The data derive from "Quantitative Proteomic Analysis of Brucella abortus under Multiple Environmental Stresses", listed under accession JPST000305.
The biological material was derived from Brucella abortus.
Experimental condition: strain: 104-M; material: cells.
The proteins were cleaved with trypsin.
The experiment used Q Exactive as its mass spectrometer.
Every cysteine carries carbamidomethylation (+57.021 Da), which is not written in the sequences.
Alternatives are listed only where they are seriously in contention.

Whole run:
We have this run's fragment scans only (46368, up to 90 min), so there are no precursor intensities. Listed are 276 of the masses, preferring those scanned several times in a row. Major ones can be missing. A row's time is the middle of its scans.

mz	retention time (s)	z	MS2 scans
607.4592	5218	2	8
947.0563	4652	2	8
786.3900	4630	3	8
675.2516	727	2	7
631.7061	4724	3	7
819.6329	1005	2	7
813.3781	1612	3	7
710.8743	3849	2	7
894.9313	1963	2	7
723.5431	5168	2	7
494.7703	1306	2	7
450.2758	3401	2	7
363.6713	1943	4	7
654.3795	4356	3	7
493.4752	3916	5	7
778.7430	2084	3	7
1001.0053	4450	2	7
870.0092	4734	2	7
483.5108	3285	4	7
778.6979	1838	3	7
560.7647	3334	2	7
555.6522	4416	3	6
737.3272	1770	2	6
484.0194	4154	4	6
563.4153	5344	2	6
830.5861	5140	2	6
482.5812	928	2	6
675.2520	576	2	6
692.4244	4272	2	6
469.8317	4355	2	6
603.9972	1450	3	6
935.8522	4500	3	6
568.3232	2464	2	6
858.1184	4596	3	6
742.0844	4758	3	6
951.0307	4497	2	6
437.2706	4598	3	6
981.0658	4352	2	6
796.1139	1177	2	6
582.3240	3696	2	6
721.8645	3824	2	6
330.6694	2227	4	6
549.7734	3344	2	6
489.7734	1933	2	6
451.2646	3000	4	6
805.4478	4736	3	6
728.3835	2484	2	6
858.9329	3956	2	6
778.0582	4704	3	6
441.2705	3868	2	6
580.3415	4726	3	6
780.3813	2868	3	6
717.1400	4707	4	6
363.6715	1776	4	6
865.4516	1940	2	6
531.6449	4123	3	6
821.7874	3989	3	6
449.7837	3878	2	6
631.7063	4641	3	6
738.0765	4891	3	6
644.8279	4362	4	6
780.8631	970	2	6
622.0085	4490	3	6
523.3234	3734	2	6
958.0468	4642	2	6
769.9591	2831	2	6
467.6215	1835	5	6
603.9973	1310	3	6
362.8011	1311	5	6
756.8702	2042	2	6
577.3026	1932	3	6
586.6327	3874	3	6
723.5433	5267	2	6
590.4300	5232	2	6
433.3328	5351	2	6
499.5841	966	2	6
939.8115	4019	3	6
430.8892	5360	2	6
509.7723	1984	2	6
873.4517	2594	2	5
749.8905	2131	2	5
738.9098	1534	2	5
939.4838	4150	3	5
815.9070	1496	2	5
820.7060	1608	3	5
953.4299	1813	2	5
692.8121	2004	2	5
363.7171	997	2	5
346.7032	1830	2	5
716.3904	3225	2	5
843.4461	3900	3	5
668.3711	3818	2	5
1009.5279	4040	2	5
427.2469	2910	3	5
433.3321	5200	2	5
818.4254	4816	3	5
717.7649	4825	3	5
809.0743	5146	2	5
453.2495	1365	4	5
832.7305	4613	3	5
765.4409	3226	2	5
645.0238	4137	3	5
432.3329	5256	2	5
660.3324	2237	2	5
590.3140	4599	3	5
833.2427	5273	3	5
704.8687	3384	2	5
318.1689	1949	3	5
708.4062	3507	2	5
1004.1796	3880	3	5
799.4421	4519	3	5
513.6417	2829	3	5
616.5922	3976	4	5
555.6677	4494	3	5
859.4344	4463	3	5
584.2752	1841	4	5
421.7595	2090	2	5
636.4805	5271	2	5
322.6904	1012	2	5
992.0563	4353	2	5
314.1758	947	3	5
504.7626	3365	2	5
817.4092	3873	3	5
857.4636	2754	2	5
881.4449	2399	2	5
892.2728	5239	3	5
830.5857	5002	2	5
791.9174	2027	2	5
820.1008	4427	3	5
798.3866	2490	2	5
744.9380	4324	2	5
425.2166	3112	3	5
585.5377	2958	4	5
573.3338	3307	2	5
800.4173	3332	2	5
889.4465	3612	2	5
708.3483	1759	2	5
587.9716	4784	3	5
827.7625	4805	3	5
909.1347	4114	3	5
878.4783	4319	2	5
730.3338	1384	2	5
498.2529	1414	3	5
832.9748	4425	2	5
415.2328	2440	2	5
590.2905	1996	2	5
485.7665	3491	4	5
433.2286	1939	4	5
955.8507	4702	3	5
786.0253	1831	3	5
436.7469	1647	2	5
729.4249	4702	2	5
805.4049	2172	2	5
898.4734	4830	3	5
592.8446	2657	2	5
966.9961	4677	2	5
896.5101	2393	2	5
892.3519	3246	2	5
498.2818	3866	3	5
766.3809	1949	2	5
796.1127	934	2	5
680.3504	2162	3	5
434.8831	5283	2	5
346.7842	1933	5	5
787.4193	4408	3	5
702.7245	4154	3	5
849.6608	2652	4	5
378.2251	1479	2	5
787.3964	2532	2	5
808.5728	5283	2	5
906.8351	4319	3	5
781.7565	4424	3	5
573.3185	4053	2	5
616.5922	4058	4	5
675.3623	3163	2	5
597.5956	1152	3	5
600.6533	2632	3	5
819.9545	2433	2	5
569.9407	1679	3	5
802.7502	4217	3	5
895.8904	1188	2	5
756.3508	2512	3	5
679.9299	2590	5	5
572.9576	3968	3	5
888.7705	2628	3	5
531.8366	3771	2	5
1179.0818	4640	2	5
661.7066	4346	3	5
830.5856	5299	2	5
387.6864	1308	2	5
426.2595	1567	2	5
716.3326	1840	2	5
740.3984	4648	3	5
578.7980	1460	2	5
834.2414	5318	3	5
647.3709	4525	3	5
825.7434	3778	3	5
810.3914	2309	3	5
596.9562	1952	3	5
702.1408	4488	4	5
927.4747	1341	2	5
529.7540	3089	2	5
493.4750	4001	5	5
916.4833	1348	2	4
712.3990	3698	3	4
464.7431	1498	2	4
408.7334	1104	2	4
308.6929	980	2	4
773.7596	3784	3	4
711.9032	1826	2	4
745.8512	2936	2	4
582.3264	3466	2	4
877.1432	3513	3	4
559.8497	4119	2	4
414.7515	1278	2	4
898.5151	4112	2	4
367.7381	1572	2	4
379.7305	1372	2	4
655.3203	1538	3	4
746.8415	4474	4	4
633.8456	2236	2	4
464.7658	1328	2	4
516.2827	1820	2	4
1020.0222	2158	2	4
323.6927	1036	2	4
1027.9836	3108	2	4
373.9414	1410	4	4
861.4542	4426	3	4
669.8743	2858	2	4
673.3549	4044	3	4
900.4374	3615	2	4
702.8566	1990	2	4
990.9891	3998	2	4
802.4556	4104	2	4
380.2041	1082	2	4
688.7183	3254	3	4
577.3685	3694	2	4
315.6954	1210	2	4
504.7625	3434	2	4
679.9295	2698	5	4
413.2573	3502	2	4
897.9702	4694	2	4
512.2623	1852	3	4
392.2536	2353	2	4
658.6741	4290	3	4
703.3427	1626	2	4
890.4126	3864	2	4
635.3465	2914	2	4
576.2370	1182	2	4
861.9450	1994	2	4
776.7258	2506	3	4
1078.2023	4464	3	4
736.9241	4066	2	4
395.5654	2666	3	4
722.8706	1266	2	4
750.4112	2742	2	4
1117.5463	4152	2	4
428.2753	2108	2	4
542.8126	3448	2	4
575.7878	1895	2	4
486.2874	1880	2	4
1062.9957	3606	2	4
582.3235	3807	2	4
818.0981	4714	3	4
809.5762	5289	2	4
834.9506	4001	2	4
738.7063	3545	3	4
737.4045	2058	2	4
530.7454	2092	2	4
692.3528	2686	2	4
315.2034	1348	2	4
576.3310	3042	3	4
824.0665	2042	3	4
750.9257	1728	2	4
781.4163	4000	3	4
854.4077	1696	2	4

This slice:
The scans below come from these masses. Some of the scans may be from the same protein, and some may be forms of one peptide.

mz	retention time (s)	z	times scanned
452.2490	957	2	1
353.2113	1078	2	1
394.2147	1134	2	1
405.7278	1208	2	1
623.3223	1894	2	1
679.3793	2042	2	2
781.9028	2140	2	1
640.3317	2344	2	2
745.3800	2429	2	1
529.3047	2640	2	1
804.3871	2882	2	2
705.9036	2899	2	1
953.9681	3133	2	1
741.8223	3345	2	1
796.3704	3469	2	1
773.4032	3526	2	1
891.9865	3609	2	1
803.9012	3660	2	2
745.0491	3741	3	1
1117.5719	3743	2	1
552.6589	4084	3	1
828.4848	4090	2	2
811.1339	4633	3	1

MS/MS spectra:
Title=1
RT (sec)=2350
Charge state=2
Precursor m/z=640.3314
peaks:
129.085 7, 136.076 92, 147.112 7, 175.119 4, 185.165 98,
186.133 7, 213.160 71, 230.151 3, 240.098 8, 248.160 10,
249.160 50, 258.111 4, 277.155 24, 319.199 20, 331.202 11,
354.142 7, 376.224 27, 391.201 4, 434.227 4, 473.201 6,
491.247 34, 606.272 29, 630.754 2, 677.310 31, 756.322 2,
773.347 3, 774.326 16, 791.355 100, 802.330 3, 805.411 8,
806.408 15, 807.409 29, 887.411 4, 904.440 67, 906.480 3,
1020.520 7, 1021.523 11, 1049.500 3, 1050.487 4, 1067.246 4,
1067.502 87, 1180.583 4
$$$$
Proposed peptides: {"VLYLNADGDATK": "firm, 99%"}
Marked peaks: 136.08 imm(Y); 147.11 y1; 185.17 a2; 213.16 b2; 230.15 y2-H2O; 248.16 y2; 249.16 int LY-CO; 277.16 int LY; 319.20 y3; 376.22 b3; 391.20 int YLN; 434.23 y4; 491.25 y5; 606.27 y6; 677.31 y7; 773.35 y8-H2O; 774.33 y8-NH3; 791.36 y8; 887.41 y9-NH3; 904.44 y9; 1049.50 y10-H2O; 1050.49 y10-NH3; 1067.50 y10; 1180.58 y11

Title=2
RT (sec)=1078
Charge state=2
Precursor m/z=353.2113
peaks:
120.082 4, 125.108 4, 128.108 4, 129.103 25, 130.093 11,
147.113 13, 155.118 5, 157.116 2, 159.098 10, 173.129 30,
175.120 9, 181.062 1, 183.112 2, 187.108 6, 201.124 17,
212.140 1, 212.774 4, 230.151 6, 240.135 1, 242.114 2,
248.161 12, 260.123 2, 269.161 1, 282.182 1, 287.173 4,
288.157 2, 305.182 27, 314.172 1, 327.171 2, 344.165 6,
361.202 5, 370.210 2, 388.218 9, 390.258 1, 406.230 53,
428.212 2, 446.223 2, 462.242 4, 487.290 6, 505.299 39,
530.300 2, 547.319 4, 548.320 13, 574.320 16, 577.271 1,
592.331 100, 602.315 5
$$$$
Proposed peptides: {"LSVTGTK": "firm, 99%"}
Marked peaks: 129.10 y1-H2O; 147.11 y1; 173.13 a2; 183.11 b2-H2O; 187.11 int SV; 201.12 b2; 230.15 y2-H2O; 242.11 int TGT-H2O; 248.16 y2; 260.12 int TGT; 282.18 b3-H2O; 287.17 y3-H2O; 288.16 y3-NH3; 305.18 y3; 388.22 y4-H2O; 406.23 y4; 487.29 y5-H2O; 505.30 y5; 574.32 y6-H2O; 592.33 y6

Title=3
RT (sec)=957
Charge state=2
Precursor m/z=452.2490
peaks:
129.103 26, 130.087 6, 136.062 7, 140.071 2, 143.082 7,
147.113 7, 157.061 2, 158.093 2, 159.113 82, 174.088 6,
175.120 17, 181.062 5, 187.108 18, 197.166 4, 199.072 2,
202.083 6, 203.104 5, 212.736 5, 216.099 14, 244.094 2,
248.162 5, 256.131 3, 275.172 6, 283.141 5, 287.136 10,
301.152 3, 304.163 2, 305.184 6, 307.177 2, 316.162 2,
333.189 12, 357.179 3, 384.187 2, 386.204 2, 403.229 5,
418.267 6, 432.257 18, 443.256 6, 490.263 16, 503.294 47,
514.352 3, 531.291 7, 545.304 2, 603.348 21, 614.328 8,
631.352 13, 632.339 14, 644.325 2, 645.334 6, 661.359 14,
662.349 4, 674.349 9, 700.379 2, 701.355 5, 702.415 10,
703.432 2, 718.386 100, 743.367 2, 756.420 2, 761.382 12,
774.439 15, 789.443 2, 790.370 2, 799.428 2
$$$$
Proposed peptides: {"NSVISQGAK": "good, 90%"}
Marked peaks: 129.10 y1-H2O; 130.09 y1-NH3; 147.11 y1; 174.09 a2; 202.08 b2; 275.17 y3; 283.14 b3-H2O; 301.15 b3; 386.20 y4-NH3; 403.23 y4; 490.26 y5; 603.35 y6; 702.42 y7; 789.44 y8

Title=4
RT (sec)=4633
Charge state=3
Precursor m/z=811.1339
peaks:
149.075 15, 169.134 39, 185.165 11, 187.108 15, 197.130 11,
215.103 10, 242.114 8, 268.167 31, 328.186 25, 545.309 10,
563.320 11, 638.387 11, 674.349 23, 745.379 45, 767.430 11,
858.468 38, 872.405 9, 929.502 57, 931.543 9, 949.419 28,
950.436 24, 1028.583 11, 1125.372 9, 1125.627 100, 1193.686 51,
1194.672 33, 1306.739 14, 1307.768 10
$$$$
Proposed peptides: {"DVLVEKPIALDIPVALAEVEAAR": "good, 90%"}
Marked peaks: 169.13 int PV-CO; 187.11 a2; 197.13 int PV; 215.10 b2; 268.17 int PVA; 328.19 b3; 545.31 y5; 563.32 y11²⁺; 674.35 y6; 745.38 y7; 858.47 y8; 929.50 y9; 1028.58 y10; 1125.63 y11; 1193.69 b11; 1306.74 b12

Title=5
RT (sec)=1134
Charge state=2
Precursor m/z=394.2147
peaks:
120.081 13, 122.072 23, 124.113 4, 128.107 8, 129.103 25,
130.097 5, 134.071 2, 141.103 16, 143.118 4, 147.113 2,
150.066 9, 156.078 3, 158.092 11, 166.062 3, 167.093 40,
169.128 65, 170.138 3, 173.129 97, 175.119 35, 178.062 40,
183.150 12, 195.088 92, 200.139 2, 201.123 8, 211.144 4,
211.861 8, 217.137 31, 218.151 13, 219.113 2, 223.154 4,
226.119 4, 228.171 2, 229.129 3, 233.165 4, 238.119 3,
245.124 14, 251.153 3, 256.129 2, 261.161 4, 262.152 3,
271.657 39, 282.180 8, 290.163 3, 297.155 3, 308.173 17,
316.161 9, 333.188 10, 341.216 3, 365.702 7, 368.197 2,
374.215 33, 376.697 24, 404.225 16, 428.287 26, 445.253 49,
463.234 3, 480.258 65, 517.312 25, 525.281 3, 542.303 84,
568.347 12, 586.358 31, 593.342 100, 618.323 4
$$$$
Proposed peptides: {"GHLFASR": "firm, 99%"}
Marked peaks: 120.08 imm(F); 158.09 y1-NH3; 167.09 a2; 175.12 y1; 195.09 b2; 245.12 y2-NH3; 262.15 y2; 290.16 b3-H2O; 308.17 b3; 316.16 y3-NH3; 333.19 y3; 365.70 y6²⁺; 463.23 y4-NH3; 480.26 y4; 593.34 y5

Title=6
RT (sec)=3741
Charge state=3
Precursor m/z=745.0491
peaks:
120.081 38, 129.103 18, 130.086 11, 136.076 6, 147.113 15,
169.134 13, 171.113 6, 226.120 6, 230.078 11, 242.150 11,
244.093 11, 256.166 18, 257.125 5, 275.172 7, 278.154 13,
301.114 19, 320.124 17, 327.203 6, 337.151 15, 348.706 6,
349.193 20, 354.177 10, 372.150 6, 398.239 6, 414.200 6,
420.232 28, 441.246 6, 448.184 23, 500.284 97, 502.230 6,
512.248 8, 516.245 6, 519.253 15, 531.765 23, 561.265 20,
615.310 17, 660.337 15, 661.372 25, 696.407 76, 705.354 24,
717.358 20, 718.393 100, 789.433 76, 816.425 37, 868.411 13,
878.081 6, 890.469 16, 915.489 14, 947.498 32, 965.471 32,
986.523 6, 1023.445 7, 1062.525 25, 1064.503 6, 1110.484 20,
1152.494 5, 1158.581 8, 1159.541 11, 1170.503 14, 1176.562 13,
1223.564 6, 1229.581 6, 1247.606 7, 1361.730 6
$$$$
Proposed peptides: {"FGDQIVGVVAANDGTAGGAIAAMK": "firm, 99%"}
Marked peaks: 120.08 imm(F); 129.10 y1-H2O; 130.09 y1-NH3; 147.11 y1; 171.11 int VA; 230.08 int ND; 242.15 int QI; 244.09 int DQ; 256.17 int VGV; 257.13 int AAN; 278.15 y2; 301.11 int GDQ; 320.12 b3; 327.20 int GVVA; 349.19 y3; 372.15 int AAND; 398.24 int QIVG; 414.20 int GDQI; 420.23 y4; 448.18 b4; 531.77 y12²⁺; 561.27 b5; 615.31 y14-H2O²⁺; 660.34 b6; 661.37 y7; 717.36 b7; 718.39 y8; 789.43 y9; 816.43 b8; 890.47 y10; 915.49 b9; 947.50 y11; 986.52 b10; 1062.53 y12; 1159.54 y13-NH3; 1176.56 y13; 1229.58 y14-H2O; 1247.61 y14
Likely also present: ESFMLHYNFPPYSVGETGR/3 at m/z 744.35, with 519.25 y5; 705.35 y7; 868.41 y8; 965.47 y9

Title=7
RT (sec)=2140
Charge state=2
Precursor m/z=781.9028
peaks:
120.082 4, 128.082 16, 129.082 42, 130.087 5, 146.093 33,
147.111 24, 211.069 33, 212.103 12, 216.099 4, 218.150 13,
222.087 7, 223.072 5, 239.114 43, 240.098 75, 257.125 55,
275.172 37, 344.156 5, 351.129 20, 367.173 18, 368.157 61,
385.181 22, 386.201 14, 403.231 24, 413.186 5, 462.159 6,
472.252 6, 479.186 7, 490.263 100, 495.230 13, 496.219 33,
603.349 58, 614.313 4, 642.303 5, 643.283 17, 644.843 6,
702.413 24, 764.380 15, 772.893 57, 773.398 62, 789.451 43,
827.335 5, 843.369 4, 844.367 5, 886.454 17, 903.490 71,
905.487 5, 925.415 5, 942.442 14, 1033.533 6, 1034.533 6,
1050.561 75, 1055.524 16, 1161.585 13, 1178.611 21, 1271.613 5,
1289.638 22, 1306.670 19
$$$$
Against scan 3, this peptide measures about 659.31 Da heavier. Shared peaks include scan 3's y1, y3, y4, y5, y6, y7 and y8.
Proposed peptides: {"QQQQFNSVISQGAK": "firm, 99%"}
Marked peaks: 120.08 imm(F); 130.09 y1-NH3; 147.11 y1; 216.10 int SQ; 218.15 y2; 239.11 b2-H2O; 240.10 b2-NH3; 257.13 b2; 275.17 y3; 344.16 int SQGA; 367.17 b3-H2O; 368.16 b3-NH3; 385.18 b3; 386.20 y4-NH3; 403.23 y4; 472.25 y5-H2O; 490.26 y5; 495.23 b4-H2O; 496.22 b4-NH3; 603.35 y6; 642.30 b5-H2O; 643.28 b5-NH3; 644.84 y12-H2O²⁺; 702.41 y7; 772.89 parent-H2O²⁺; 773.40 parent-NH3²⁺; 789.45 y8; 843.37 b7-H2O; 844.37 b7-NH3; 886.45 y9-NH3; 903.49 y9; 942.44 b8-H2O; 1033.53 y10-NH3; 1034.53 y10-NH3 13C; 1050.56 y10; 1055.52 b9-H2O; 1161.59 y11-NH3; 1178.61 y11; 1271.61 b11-NH3; 1289.64 y12-NH3; 1306.67 y12

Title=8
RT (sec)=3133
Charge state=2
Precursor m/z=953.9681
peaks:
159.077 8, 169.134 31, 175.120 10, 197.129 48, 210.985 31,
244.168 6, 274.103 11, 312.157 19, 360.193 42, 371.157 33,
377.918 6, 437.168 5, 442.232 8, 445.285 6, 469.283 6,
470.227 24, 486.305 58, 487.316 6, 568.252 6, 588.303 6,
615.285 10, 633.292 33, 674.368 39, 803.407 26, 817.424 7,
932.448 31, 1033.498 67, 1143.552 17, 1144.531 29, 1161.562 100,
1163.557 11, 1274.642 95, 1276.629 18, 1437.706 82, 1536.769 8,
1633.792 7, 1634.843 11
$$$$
Proposed peptides: {"SADPVYIQTEEGMPLTR": "firm, 99%"}
Marked peaks: 159.08 b2; 169.13 int PV-CO; 175.12 y1; 197.13 int PV; 274.10 b3; 312.16 int DPV; 360.19 int PVY; 371.16 b4; 442.23 a5; 469.28 y4-NH3; 470.23 b5; 486.31 y4; 615.29 b6-H2O; 633.29 b6; 674.37 y6; 803.41 y7; 817.42 y14²⁺; 932.45 y8; 1033.50 y9; 1143.55 y10-H2O; 1144.53 y10-NH3; 1161.56 y10; 1274.64 y11; 1437.71 y12; 1536.77 y13

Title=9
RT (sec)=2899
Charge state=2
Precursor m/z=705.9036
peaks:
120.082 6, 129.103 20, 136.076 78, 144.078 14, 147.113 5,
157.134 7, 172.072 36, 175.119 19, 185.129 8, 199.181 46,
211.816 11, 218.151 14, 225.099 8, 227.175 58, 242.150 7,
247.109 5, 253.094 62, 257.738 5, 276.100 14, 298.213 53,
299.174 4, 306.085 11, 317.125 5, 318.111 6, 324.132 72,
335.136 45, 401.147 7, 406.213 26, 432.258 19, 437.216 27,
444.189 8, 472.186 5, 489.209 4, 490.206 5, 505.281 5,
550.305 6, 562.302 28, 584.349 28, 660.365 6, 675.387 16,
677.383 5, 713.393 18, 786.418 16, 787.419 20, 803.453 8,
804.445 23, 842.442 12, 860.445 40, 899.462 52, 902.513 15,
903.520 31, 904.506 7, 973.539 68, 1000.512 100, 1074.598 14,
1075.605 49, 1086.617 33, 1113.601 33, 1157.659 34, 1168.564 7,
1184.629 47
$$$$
Proposed peptides: {"ILAITGEEPNVVR": "firm, 99%"}
Marked peaks: 175.12 y1; 199.18 a2; 227.18 b2; 298.21 b3; 584.35 y5; 713.39 y6; 842.44 y7; 899.46 y8; 1000.51 y9; 1113.60 y10; 1184.63 y11

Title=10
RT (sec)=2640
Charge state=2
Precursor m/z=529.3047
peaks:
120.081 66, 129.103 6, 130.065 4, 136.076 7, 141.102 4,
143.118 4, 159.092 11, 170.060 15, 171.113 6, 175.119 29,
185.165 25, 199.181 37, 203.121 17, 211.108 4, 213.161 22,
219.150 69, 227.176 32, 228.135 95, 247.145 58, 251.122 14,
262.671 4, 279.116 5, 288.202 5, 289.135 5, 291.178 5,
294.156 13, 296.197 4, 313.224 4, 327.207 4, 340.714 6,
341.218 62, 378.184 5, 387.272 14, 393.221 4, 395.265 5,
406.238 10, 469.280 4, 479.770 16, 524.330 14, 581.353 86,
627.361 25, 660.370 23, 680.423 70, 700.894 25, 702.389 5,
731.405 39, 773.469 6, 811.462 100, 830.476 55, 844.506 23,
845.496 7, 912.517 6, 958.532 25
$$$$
Proposed peptides: {"VFMVGHVLR": "firm, 99%"}
Marked peaks: 120.08 imm(F); 175.12 y1; 185.17 int VL-CO; 213.16 int VL; 219.15 a2; 247.15 b2; 251.12 int FM-CO; 262.67 y4²⁺; 279.12 int FM; 288.20 y2; 291.18 y5²⁺; 294.16 int VGH; 340.71 y6²⁺; 378.18 b3; 387.27 y3; 406.24 y7²⁺; 479.77 y8²⁺; 524.33 y4; 581.35 y5; 680.42 y6; 811.46 y7; 958.53 y8

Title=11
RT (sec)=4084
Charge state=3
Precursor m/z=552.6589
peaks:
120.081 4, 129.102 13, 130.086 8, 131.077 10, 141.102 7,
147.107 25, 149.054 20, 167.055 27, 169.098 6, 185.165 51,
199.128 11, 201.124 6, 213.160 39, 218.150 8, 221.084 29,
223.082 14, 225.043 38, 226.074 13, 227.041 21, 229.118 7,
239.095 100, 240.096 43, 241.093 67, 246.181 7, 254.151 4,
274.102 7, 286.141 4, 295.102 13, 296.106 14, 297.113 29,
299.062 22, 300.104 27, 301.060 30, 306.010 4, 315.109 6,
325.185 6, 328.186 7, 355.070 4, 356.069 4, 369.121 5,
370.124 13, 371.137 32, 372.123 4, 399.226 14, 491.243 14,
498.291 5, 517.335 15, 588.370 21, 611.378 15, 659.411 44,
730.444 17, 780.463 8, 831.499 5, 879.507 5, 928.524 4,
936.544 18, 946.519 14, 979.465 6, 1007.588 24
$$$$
Proposed peptides: {"VIVLDAVDTAAAASLVK": "firm, 99%"}
Marked peaks: 129.10 y1-H2O; 130.09 y1-NH3; 185.17 a2; 213.16 b2; 246.18 y2; 286.14 int DAV; 328.19 int VLD; 399.23 int VLDA; 517.34 y5; 588.37 y6; 611.38 b6; 659.41 y7; 730.44 y8; 831.50 y9; 946.52 y10

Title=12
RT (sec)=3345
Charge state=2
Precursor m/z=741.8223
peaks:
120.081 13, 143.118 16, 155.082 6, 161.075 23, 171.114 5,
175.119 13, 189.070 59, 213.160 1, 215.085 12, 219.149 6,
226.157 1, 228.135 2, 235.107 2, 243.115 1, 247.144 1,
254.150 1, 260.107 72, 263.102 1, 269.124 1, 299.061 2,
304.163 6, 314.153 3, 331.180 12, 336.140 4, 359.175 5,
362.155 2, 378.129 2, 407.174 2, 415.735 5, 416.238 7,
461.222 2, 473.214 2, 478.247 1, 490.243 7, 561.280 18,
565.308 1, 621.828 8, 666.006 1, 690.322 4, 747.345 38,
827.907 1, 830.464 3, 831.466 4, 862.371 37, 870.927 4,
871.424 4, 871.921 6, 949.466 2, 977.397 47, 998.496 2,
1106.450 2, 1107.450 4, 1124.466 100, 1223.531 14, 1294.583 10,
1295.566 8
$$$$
Proposed peptides: {"GMAVFDDGEAWER": "firm, 99%"}
Marked peaks: 120.08 imm(F); 143.12 int AV-CO; 161.08 a2; 171.11 int AV; 175.12 y1; 189.07 b2; 219.15 int VF-CO; 235.11 int FD-CO; 247.14 int VF; 260.11 b3; 263.10 int FD; 304.16 y2; 331.18 a4; 359.18 b4; 378.13 int FDD; 473.21 y3-NH3; 490.24 y3; 561.28 y4; 690.32 y5; 747.35 y6; 862.37 y7; 977.40 y8; 1106.45 y9-H2O; 1107.45 y9-NH3; 1124.47 y9; 1223.53 y10; 1294.58 y11

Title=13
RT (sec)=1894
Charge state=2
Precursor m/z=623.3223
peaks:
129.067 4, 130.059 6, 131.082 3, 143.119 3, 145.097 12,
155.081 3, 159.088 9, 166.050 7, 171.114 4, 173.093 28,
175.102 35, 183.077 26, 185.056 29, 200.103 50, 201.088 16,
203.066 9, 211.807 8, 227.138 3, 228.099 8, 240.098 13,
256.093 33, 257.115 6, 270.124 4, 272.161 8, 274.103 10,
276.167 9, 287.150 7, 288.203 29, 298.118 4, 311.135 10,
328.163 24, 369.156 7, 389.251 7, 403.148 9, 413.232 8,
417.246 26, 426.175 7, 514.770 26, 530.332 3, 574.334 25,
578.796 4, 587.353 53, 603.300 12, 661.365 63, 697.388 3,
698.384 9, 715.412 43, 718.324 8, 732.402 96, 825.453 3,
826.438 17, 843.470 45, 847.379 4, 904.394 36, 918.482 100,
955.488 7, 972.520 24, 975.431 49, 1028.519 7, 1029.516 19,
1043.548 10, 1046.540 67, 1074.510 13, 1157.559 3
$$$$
Proposed peptides: {"AQQWASGQITR": "firm, 99%"}
Marked peaks: 183.08 b2-NH3; 200.10 b2; 276.17 y2; 311.14 b3-NH3; 328.16 b3; 389.25 y3; 514.77 y9-H2O²⁺; 574.33 y5; 578.80 y10-H2O²⁺; 661.37 y6; 732.40 y7; 918.48 y8; 1029.52 y9-NH3; 1046.54 y9
Likely also present: DSAEQQGIEIR/2 at m/z 623.31, with 203.07 b2; 274.10 b3; 288.20 y2; 403.15 b4; 417.25 y3; 530.33 y4; 587.35 y5; 715.41 y6; 843.47 y7; 972.52 y8; 1043.55 y9

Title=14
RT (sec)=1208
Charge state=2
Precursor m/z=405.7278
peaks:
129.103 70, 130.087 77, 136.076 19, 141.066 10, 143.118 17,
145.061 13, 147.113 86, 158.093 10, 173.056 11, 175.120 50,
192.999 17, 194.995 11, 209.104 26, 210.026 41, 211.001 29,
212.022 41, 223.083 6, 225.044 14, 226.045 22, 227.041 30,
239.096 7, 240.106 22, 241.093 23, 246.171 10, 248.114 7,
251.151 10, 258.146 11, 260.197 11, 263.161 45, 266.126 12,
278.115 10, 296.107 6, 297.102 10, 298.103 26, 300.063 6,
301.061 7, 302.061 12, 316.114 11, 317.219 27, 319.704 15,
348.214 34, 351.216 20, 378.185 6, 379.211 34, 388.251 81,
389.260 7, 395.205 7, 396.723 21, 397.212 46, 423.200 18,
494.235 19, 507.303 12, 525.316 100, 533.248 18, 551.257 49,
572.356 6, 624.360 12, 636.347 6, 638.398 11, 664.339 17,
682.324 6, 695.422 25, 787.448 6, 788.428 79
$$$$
Proposed peptides: {"N(deam)GIHAGLK": "firm, 99%"}
Marked peaks: 129.10 y1-H2O; 130.09 y1-NH3; 145.06 a2; 147.11 y1; 173.06 b2; 209.10 int HA; 251.15 int IH; 258.15 a3; 260.20 y2; 263.16 y5²⁺; 266.13 int HAG; 317.22 y3; 319.70 y6²⁺; 348.21 y7²⁺; 379.21 int GIHA; 395.21 a4; 396.72 parent-H2O²⁺; 397.21 parent-NH3²⁺; 423.20 b4; 494.24 b5; 525.32 y5; 533.25 b6-H2O; 551.26 b6; 636.35 a7; 638.40 y6; 664.34 b7; 695.42 y7

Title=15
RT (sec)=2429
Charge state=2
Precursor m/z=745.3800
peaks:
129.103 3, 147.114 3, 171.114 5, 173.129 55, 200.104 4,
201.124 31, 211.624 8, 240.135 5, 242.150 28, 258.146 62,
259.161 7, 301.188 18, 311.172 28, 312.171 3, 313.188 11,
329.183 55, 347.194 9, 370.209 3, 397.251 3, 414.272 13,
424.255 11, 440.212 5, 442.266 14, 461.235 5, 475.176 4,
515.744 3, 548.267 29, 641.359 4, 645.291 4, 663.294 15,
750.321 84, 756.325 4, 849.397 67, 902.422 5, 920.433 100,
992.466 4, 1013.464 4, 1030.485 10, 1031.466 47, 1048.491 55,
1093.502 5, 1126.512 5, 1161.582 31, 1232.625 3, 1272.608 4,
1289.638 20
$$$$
Proposed peptides: {"SLGALQAVSDSNAEK": "firm, 99%"}
Marked peaks: 129.10 y1-H2O; 147.11 y1; 171.11 int LG; 173.13 a2; 200.10 int QA; 201.12 b2; 240.14 b3-H2O; 242.15 int LQ; 258.15 b3; 301.19 a4; 311.17 b4-H2O; 313.19 int ALQ; 329.18 b4; 347.19 y3; 370.21 int GALQ; 414.27 a5; 424.26 b5-H2O; 442.27 b5; 461.24 y4; 515.74 y10-H2O²⁺; 548.27 y5; 641.36 b7; 645.29 y6-H2O; 663.29 y6; 750.32 y7; 849.40 y8; 902.42 y9-H2O; 920.43 y9; 1030.49 y10-H2O; 1031.47 y10-NH3; 1048.49 y10; 1161.58 y11; 1232.63 y12; 1272.61 y13-NH3; 1289.64 y13

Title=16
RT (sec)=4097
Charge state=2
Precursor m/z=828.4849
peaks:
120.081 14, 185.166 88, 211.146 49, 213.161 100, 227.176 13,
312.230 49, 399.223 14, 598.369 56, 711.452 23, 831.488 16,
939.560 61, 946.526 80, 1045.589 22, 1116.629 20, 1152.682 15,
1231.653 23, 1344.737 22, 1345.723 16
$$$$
The same neutral mass as scan 11, at another charge and at about the same time. Shared peaks include scan 11's b2, y9 and y10.
Proposed peptides: {"VIVLDAVDTAAAASLVK": "good, 90%"}
Marked peaks: 185.17 a2; 213.16 b2; 312.23 b3; 399.22 int VLDA; 831.49 y9; 946.53 y10; 1045.59 y11; 1116.63 y12; 1231.65 y13; 1344.74 y14
Likely also present: FINENVLDIPNIVR/2 at m/z 828.46, with 598.37 y5; 711.45 y6; 939.56 y8; 1152.68 y10

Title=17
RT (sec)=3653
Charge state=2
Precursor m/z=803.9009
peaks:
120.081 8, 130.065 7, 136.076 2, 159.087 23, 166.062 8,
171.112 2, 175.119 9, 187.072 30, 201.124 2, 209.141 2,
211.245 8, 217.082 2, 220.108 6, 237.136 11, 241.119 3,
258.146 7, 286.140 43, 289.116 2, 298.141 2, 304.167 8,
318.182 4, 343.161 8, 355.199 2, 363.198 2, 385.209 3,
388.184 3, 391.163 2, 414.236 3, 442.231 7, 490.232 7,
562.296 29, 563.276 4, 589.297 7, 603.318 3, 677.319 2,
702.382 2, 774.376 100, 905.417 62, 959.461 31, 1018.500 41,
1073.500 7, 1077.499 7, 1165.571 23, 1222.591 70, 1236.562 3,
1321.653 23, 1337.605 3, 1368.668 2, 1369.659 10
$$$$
Proposed peptides: {"DAVVGFLMPDQASTR": "firm, 99%"}
Marked peaks: 120.08 imm(F); 171.11 int AV; 175.12 y1; 187.07 b2; 258.15 a3; 286.14 b3; 304.17 int VGF; 318.18 int GFL; 363.20 y3; 385.21 b4; 388.18 int QAST; 414.24 a5; 442.23 b5; 562.30 y5; 589.30 b6; 677.32 y6; 702.38 b7; 774.38 y7; 905.42 y8; 1018.50 y9; 1165.57 y10; 1222.59 y11; 1321.65 y12

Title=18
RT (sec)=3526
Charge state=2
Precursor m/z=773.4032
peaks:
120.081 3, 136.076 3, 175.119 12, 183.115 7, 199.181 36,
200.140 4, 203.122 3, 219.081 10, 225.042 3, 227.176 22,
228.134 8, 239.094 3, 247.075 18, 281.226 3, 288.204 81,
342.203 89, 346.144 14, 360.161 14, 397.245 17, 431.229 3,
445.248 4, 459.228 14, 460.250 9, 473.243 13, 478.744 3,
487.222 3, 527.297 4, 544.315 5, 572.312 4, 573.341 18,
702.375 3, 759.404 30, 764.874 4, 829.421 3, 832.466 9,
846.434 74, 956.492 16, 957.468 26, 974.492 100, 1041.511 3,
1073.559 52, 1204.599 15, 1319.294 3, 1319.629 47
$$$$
Proposed peptides: {"LLDMVQSGELGDIR": "firm, 99%"}
Marked peaks: 175.12 y1; 199.18 a2; 200.14 int VQ-CO; 219.08 int DM-CO; 227.18 b2; 228.13 int VQ; 247.08 int DM; 288.20 y2; 342.20 b3; 346.14 int DMV; 360.16 int LDM; 445.25 a4; 459.23 int LDMV; 460.25 y4; 473.24 b4; 478.74 y9-H2O²⁺; 544.32 a5; 572.31 b5; 573.34 y5; 702.38 y6; 759.40 y7; 846.43 y8; 957.47 y9-NH3; 974.49 y9; 1073.56 y10; 1204.60 y11; 1319.63 y12

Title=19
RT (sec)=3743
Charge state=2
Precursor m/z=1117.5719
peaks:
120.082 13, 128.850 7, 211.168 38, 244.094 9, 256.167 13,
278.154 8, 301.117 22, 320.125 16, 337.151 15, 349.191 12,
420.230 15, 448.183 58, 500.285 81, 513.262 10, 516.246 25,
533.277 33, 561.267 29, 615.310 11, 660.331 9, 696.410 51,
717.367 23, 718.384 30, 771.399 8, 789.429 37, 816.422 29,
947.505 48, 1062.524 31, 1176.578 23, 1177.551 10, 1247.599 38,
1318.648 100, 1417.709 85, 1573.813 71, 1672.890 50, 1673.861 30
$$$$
Proposed peptides: {"FGDQIVGVVAANDGTAGGAIAAMK with an M+1 precursor": "firm, 99%"}
Marked peaks: 120.08 imm(F); 244.09 int DQ; 256.17 int VGV; 278.15 y2; 301.12 int GDQ; 320.13 b3; 349.19 y3; 420.23 y4; 448.18 b4; 561.27 b5; 615.31 y14-H2O²⁺; 660.33 b6; 717.37 b7; 718.38 y8; 789.43 y9; 816.42 b8; 947.51 y11; 1062.52 y12; 1176.58 y13; 1247.60 y14; 1318.65 y15; 1417.71 y16; 1573.81 y18; 1672.89 y19

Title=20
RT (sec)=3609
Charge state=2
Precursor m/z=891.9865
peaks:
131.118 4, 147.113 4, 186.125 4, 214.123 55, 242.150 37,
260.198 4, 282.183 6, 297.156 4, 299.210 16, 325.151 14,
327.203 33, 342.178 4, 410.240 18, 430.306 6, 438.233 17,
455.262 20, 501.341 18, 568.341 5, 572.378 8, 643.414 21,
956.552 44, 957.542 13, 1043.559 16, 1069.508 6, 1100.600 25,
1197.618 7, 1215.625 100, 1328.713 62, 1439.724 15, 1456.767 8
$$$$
Proposed peptides: {"GGVLQIN(deam)GSPTDAAAGLIK": "firm, 99%"}
Marked peaks: 147.11 y1; 186.13 a3; 242.15 int LQ; 260.20 y2; 299.21 a4; 327.20 b4; 430.31 y4; 438.23 b5-NH3; 455.26 b5; 501.34 y5; 568.34 b6; 572.38 y6; 643.41 y7; 956.55 y10; 1043.56 y11; 1100.60 y12; 1197.62 y13-H2O; 1215.63 y13; 1328.71 y14; 1439.72 y15-NH3; 1456.77 y15

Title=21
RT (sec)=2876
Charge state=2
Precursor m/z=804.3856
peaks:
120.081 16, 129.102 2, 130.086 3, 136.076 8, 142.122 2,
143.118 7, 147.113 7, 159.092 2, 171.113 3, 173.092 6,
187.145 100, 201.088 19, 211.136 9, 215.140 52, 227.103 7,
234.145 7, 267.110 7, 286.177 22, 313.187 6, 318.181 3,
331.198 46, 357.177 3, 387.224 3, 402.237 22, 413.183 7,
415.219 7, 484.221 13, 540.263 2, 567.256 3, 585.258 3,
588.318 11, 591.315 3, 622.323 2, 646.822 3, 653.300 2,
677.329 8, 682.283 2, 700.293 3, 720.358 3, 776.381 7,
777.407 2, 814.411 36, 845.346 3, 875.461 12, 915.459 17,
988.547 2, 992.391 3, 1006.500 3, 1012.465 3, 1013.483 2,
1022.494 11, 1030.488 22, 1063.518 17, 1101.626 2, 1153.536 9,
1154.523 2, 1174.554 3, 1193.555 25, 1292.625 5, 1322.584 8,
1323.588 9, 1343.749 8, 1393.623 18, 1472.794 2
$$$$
Proposed peptides: {"TLAEYDTPEWAPSK": "firm, 99%"}
Marked peaks: 129.10 y1-H2O; 130.09 y1-NH3; 136.08 imm(Y); 147.11 y1; 159.09 imm(W); 173.09 int AE-CO; 187.15 a2; 201.09 int AE; 215.14 b2; 227.10 int PE; 234.15 y2; 286.18 b3; 313.19 y3-H2O; 331.20 y3; 387.22 a4; 402.24 y4; 413.18 int PEW; 415.22 b4; 484.22 int PEWA; 588.32 y5; 814.41 y7; 915.46 y8; 1030.49 y9; 1193.56 y10; 1322.58 y11; 1323.59 y11 13C; 1393.62 y12

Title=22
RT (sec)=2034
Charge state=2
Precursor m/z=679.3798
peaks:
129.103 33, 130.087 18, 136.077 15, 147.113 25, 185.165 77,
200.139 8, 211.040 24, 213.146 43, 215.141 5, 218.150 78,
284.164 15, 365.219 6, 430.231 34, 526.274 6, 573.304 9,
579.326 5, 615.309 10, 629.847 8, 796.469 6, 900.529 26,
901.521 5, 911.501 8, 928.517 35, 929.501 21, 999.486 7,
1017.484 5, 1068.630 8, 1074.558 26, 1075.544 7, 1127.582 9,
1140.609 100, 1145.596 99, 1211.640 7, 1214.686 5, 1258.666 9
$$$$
Proposed peptides: {"VIAYDRPIPDAK": "firm, 99%"}
Marked peaks: 129.10 y1-H2O; 130.09 y1-NH3; 136.08 imm(Y); 147.11 y1; 185.17 a2; 200.14 y2-H2O; 218.15 y2; 430.23 y4; 573.30 y10²⁺; 629.85 y11²⁺; 796.47 y7; 900.53 a8; 911.50 y8; 928.52 b8; 1074.56 y9; 1127.58 y10-H2O; 1140.61 b10; 1145.60 y10; 1211.64 b11; 1258.67 y11

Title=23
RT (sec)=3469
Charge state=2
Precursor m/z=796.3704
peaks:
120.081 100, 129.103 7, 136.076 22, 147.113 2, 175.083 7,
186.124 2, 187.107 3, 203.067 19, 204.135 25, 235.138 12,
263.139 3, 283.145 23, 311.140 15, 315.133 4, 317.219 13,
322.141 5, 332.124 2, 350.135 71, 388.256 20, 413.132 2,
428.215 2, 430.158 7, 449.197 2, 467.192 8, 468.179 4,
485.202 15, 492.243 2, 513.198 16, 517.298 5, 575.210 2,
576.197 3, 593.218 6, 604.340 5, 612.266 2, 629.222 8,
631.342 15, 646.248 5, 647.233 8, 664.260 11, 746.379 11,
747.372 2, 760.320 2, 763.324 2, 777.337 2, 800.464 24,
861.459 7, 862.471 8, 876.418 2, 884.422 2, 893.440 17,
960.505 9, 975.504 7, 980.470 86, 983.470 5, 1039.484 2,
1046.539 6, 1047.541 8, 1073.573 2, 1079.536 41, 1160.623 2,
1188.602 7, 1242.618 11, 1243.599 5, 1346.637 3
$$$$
Proposed peptides: {"SDFYVSFDNEAIGK": "firm, 99%"}
Marked peaks: 120.08 imm(F); 129.10 y1-H2O; 136.08 imm(Y); 147.11 y1; 186.12 y2-H2O; 187.11 y2-NH3; 203.07 b2; 204.14 y2; 263.14 int YV; 283.15 int FY-CO; 311.14 int FY; 315.13 int NEA; 317.22 y3; 322.14 a3; 332.12 b3-H2O; 350.14 b3; 388.26 y4; 428.22 int NEAI; 430.16 int DNEA; 485.20 a4; 513.20 b4; 517.30 y5; 612.27 b5; 631.34 y6; 876.42 y8-NH3; 893.44 y8; 980.47 y9; 1079.54 y10

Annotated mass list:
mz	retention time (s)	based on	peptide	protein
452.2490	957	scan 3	NSVISQGAK	Hypothetical sugar ABC transporter periplasmic sugar-binding protein (Q576Y3)
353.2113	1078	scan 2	LSVTGTK	Oxidoreductase, Gfo/Idh/MocA family (Q57BS0)
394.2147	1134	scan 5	GHLFASR	Oxidoreductase, Gfo/Idh/MocA family (Q57BS0)
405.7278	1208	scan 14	N(deam)GIHAGLK	Hypothetical sugar ABC transporter periplasmic sugar-binding protein (Q576Y3)
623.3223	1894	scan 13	AQQWASGQITR	Hypothetical sugar ABC transporter periplasmic sugar-binding protein (Q576Y3)
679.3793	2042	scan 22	VIAYDRPIPDAK	Hypothetical sugar ABC transporter periplasmic sugar-binding protein (Q576Y3)
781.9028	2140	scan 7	QQQQFNSVISQGAK	Hypothetical sugar ABC transporter periplasmic sugar-binding protein (Q576Y3)
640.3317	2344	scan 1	VLYLNADGDATK	Hypothetical sugar ABC transporter periplasmic sugar-binding protein (Q576Y3)
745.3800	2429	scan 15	SLGALQAVSDSNAEK	Oxidoreductase, Gfo/Idh/MocA family (Q57BS0)
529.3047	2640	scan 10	VFMVGHVLR	Oxidoreductase, Gfo/Idh/MocA family (Q57BS0)
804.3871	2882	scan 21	TLAEYDTPEWAPSK	Hypothetical sugar ABC transporter periplasmic sugar-binding protein (Q576Y3)
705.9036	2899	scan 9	ILAITGEEPNVVR	Oxidoreductase, Gfo/Idh/MocA family (Q57BS0)
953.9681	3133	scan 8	SADPVYIQTEEGMPLTR	Oxidoreductase, Gfo/Idh/MocA family (Q57BS0)
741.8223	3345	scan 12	GMAVFDDGEAWER	Oxidoreductase, Gfo/Idh/MocA family (Q57BS0)
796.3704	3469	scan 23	SDFYVSFDNEAIGK	Hypothetical sugar ABC transporter periplasmic sugar-binding protein (Q576Y3)
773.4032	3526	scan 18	LLDMVQSGELGDIR	Oxidoreductase, Gfo/Idh/MocA family (Q57BS0)
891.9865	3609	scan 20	GGVLQIN(deam)GSPTDAAAGLIK	Hypothetical sugar ABC transporter periplasmic sugar-binding protein (Q576Y3)
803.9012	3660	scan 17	DAVVGFLMPDQASTR	Hypothetical sugar ABC transporter periplasmic sugar-binding protein (Q576Y3)
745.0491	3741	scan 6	FGDQIVGVVAANDGTAGGAIAAMK	Hypothetical sugar ABC transporter periplasmic sugar-binding protein (Q576Y3)
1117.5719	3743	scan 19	FGDQIVGVVAANDGTAGGAIAAMK with an M+1 precursor	Hypothetical sugar ABC transporter periplasmic sugar-binding protein (Q576Y3)
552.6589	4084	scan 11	VIVLDAVDTAAAASLVK	Hypothetical sugar ABC transporter periplasmic sugar-binding protein (Q576Y3)
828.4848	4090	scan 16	VIVLDAVDTAAAASLVK	Hypothetical sugar ABC transporter periplasmic sugar-binding protein (Q576Y3)
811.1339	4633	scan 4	DVLVEKPIALDIPVALAEVEAAR	Oxidoreductase, Gfo/Idh/MocA family (Q57BS0)

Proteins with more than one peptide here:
- Scans 1, 3, 6, 7, 11, 13, 14, 16, 17, 19, 20, 21, 22 and 23: 12 peptides of Hypothetical sugar ABC transporter periplasmic sugar-binding protein (BruAb2_0915, Q576Y3). These scans cover residues 27-41, 63-105, 114-139, 159-185 and 191-239 of its 350 residues.
- Scans 2, 4, 5, 8, 9, 10, 12, 15 and 18: 9 peptides of Oxidoreductase, Gfo/Idh/MocA family (BruAb1_1589, Q57BS0). These scans cover residues 23-37, 86-108, 113-121, 129-142, 172-184, 210-216, 225-244 and 264-280 of its 318 residues.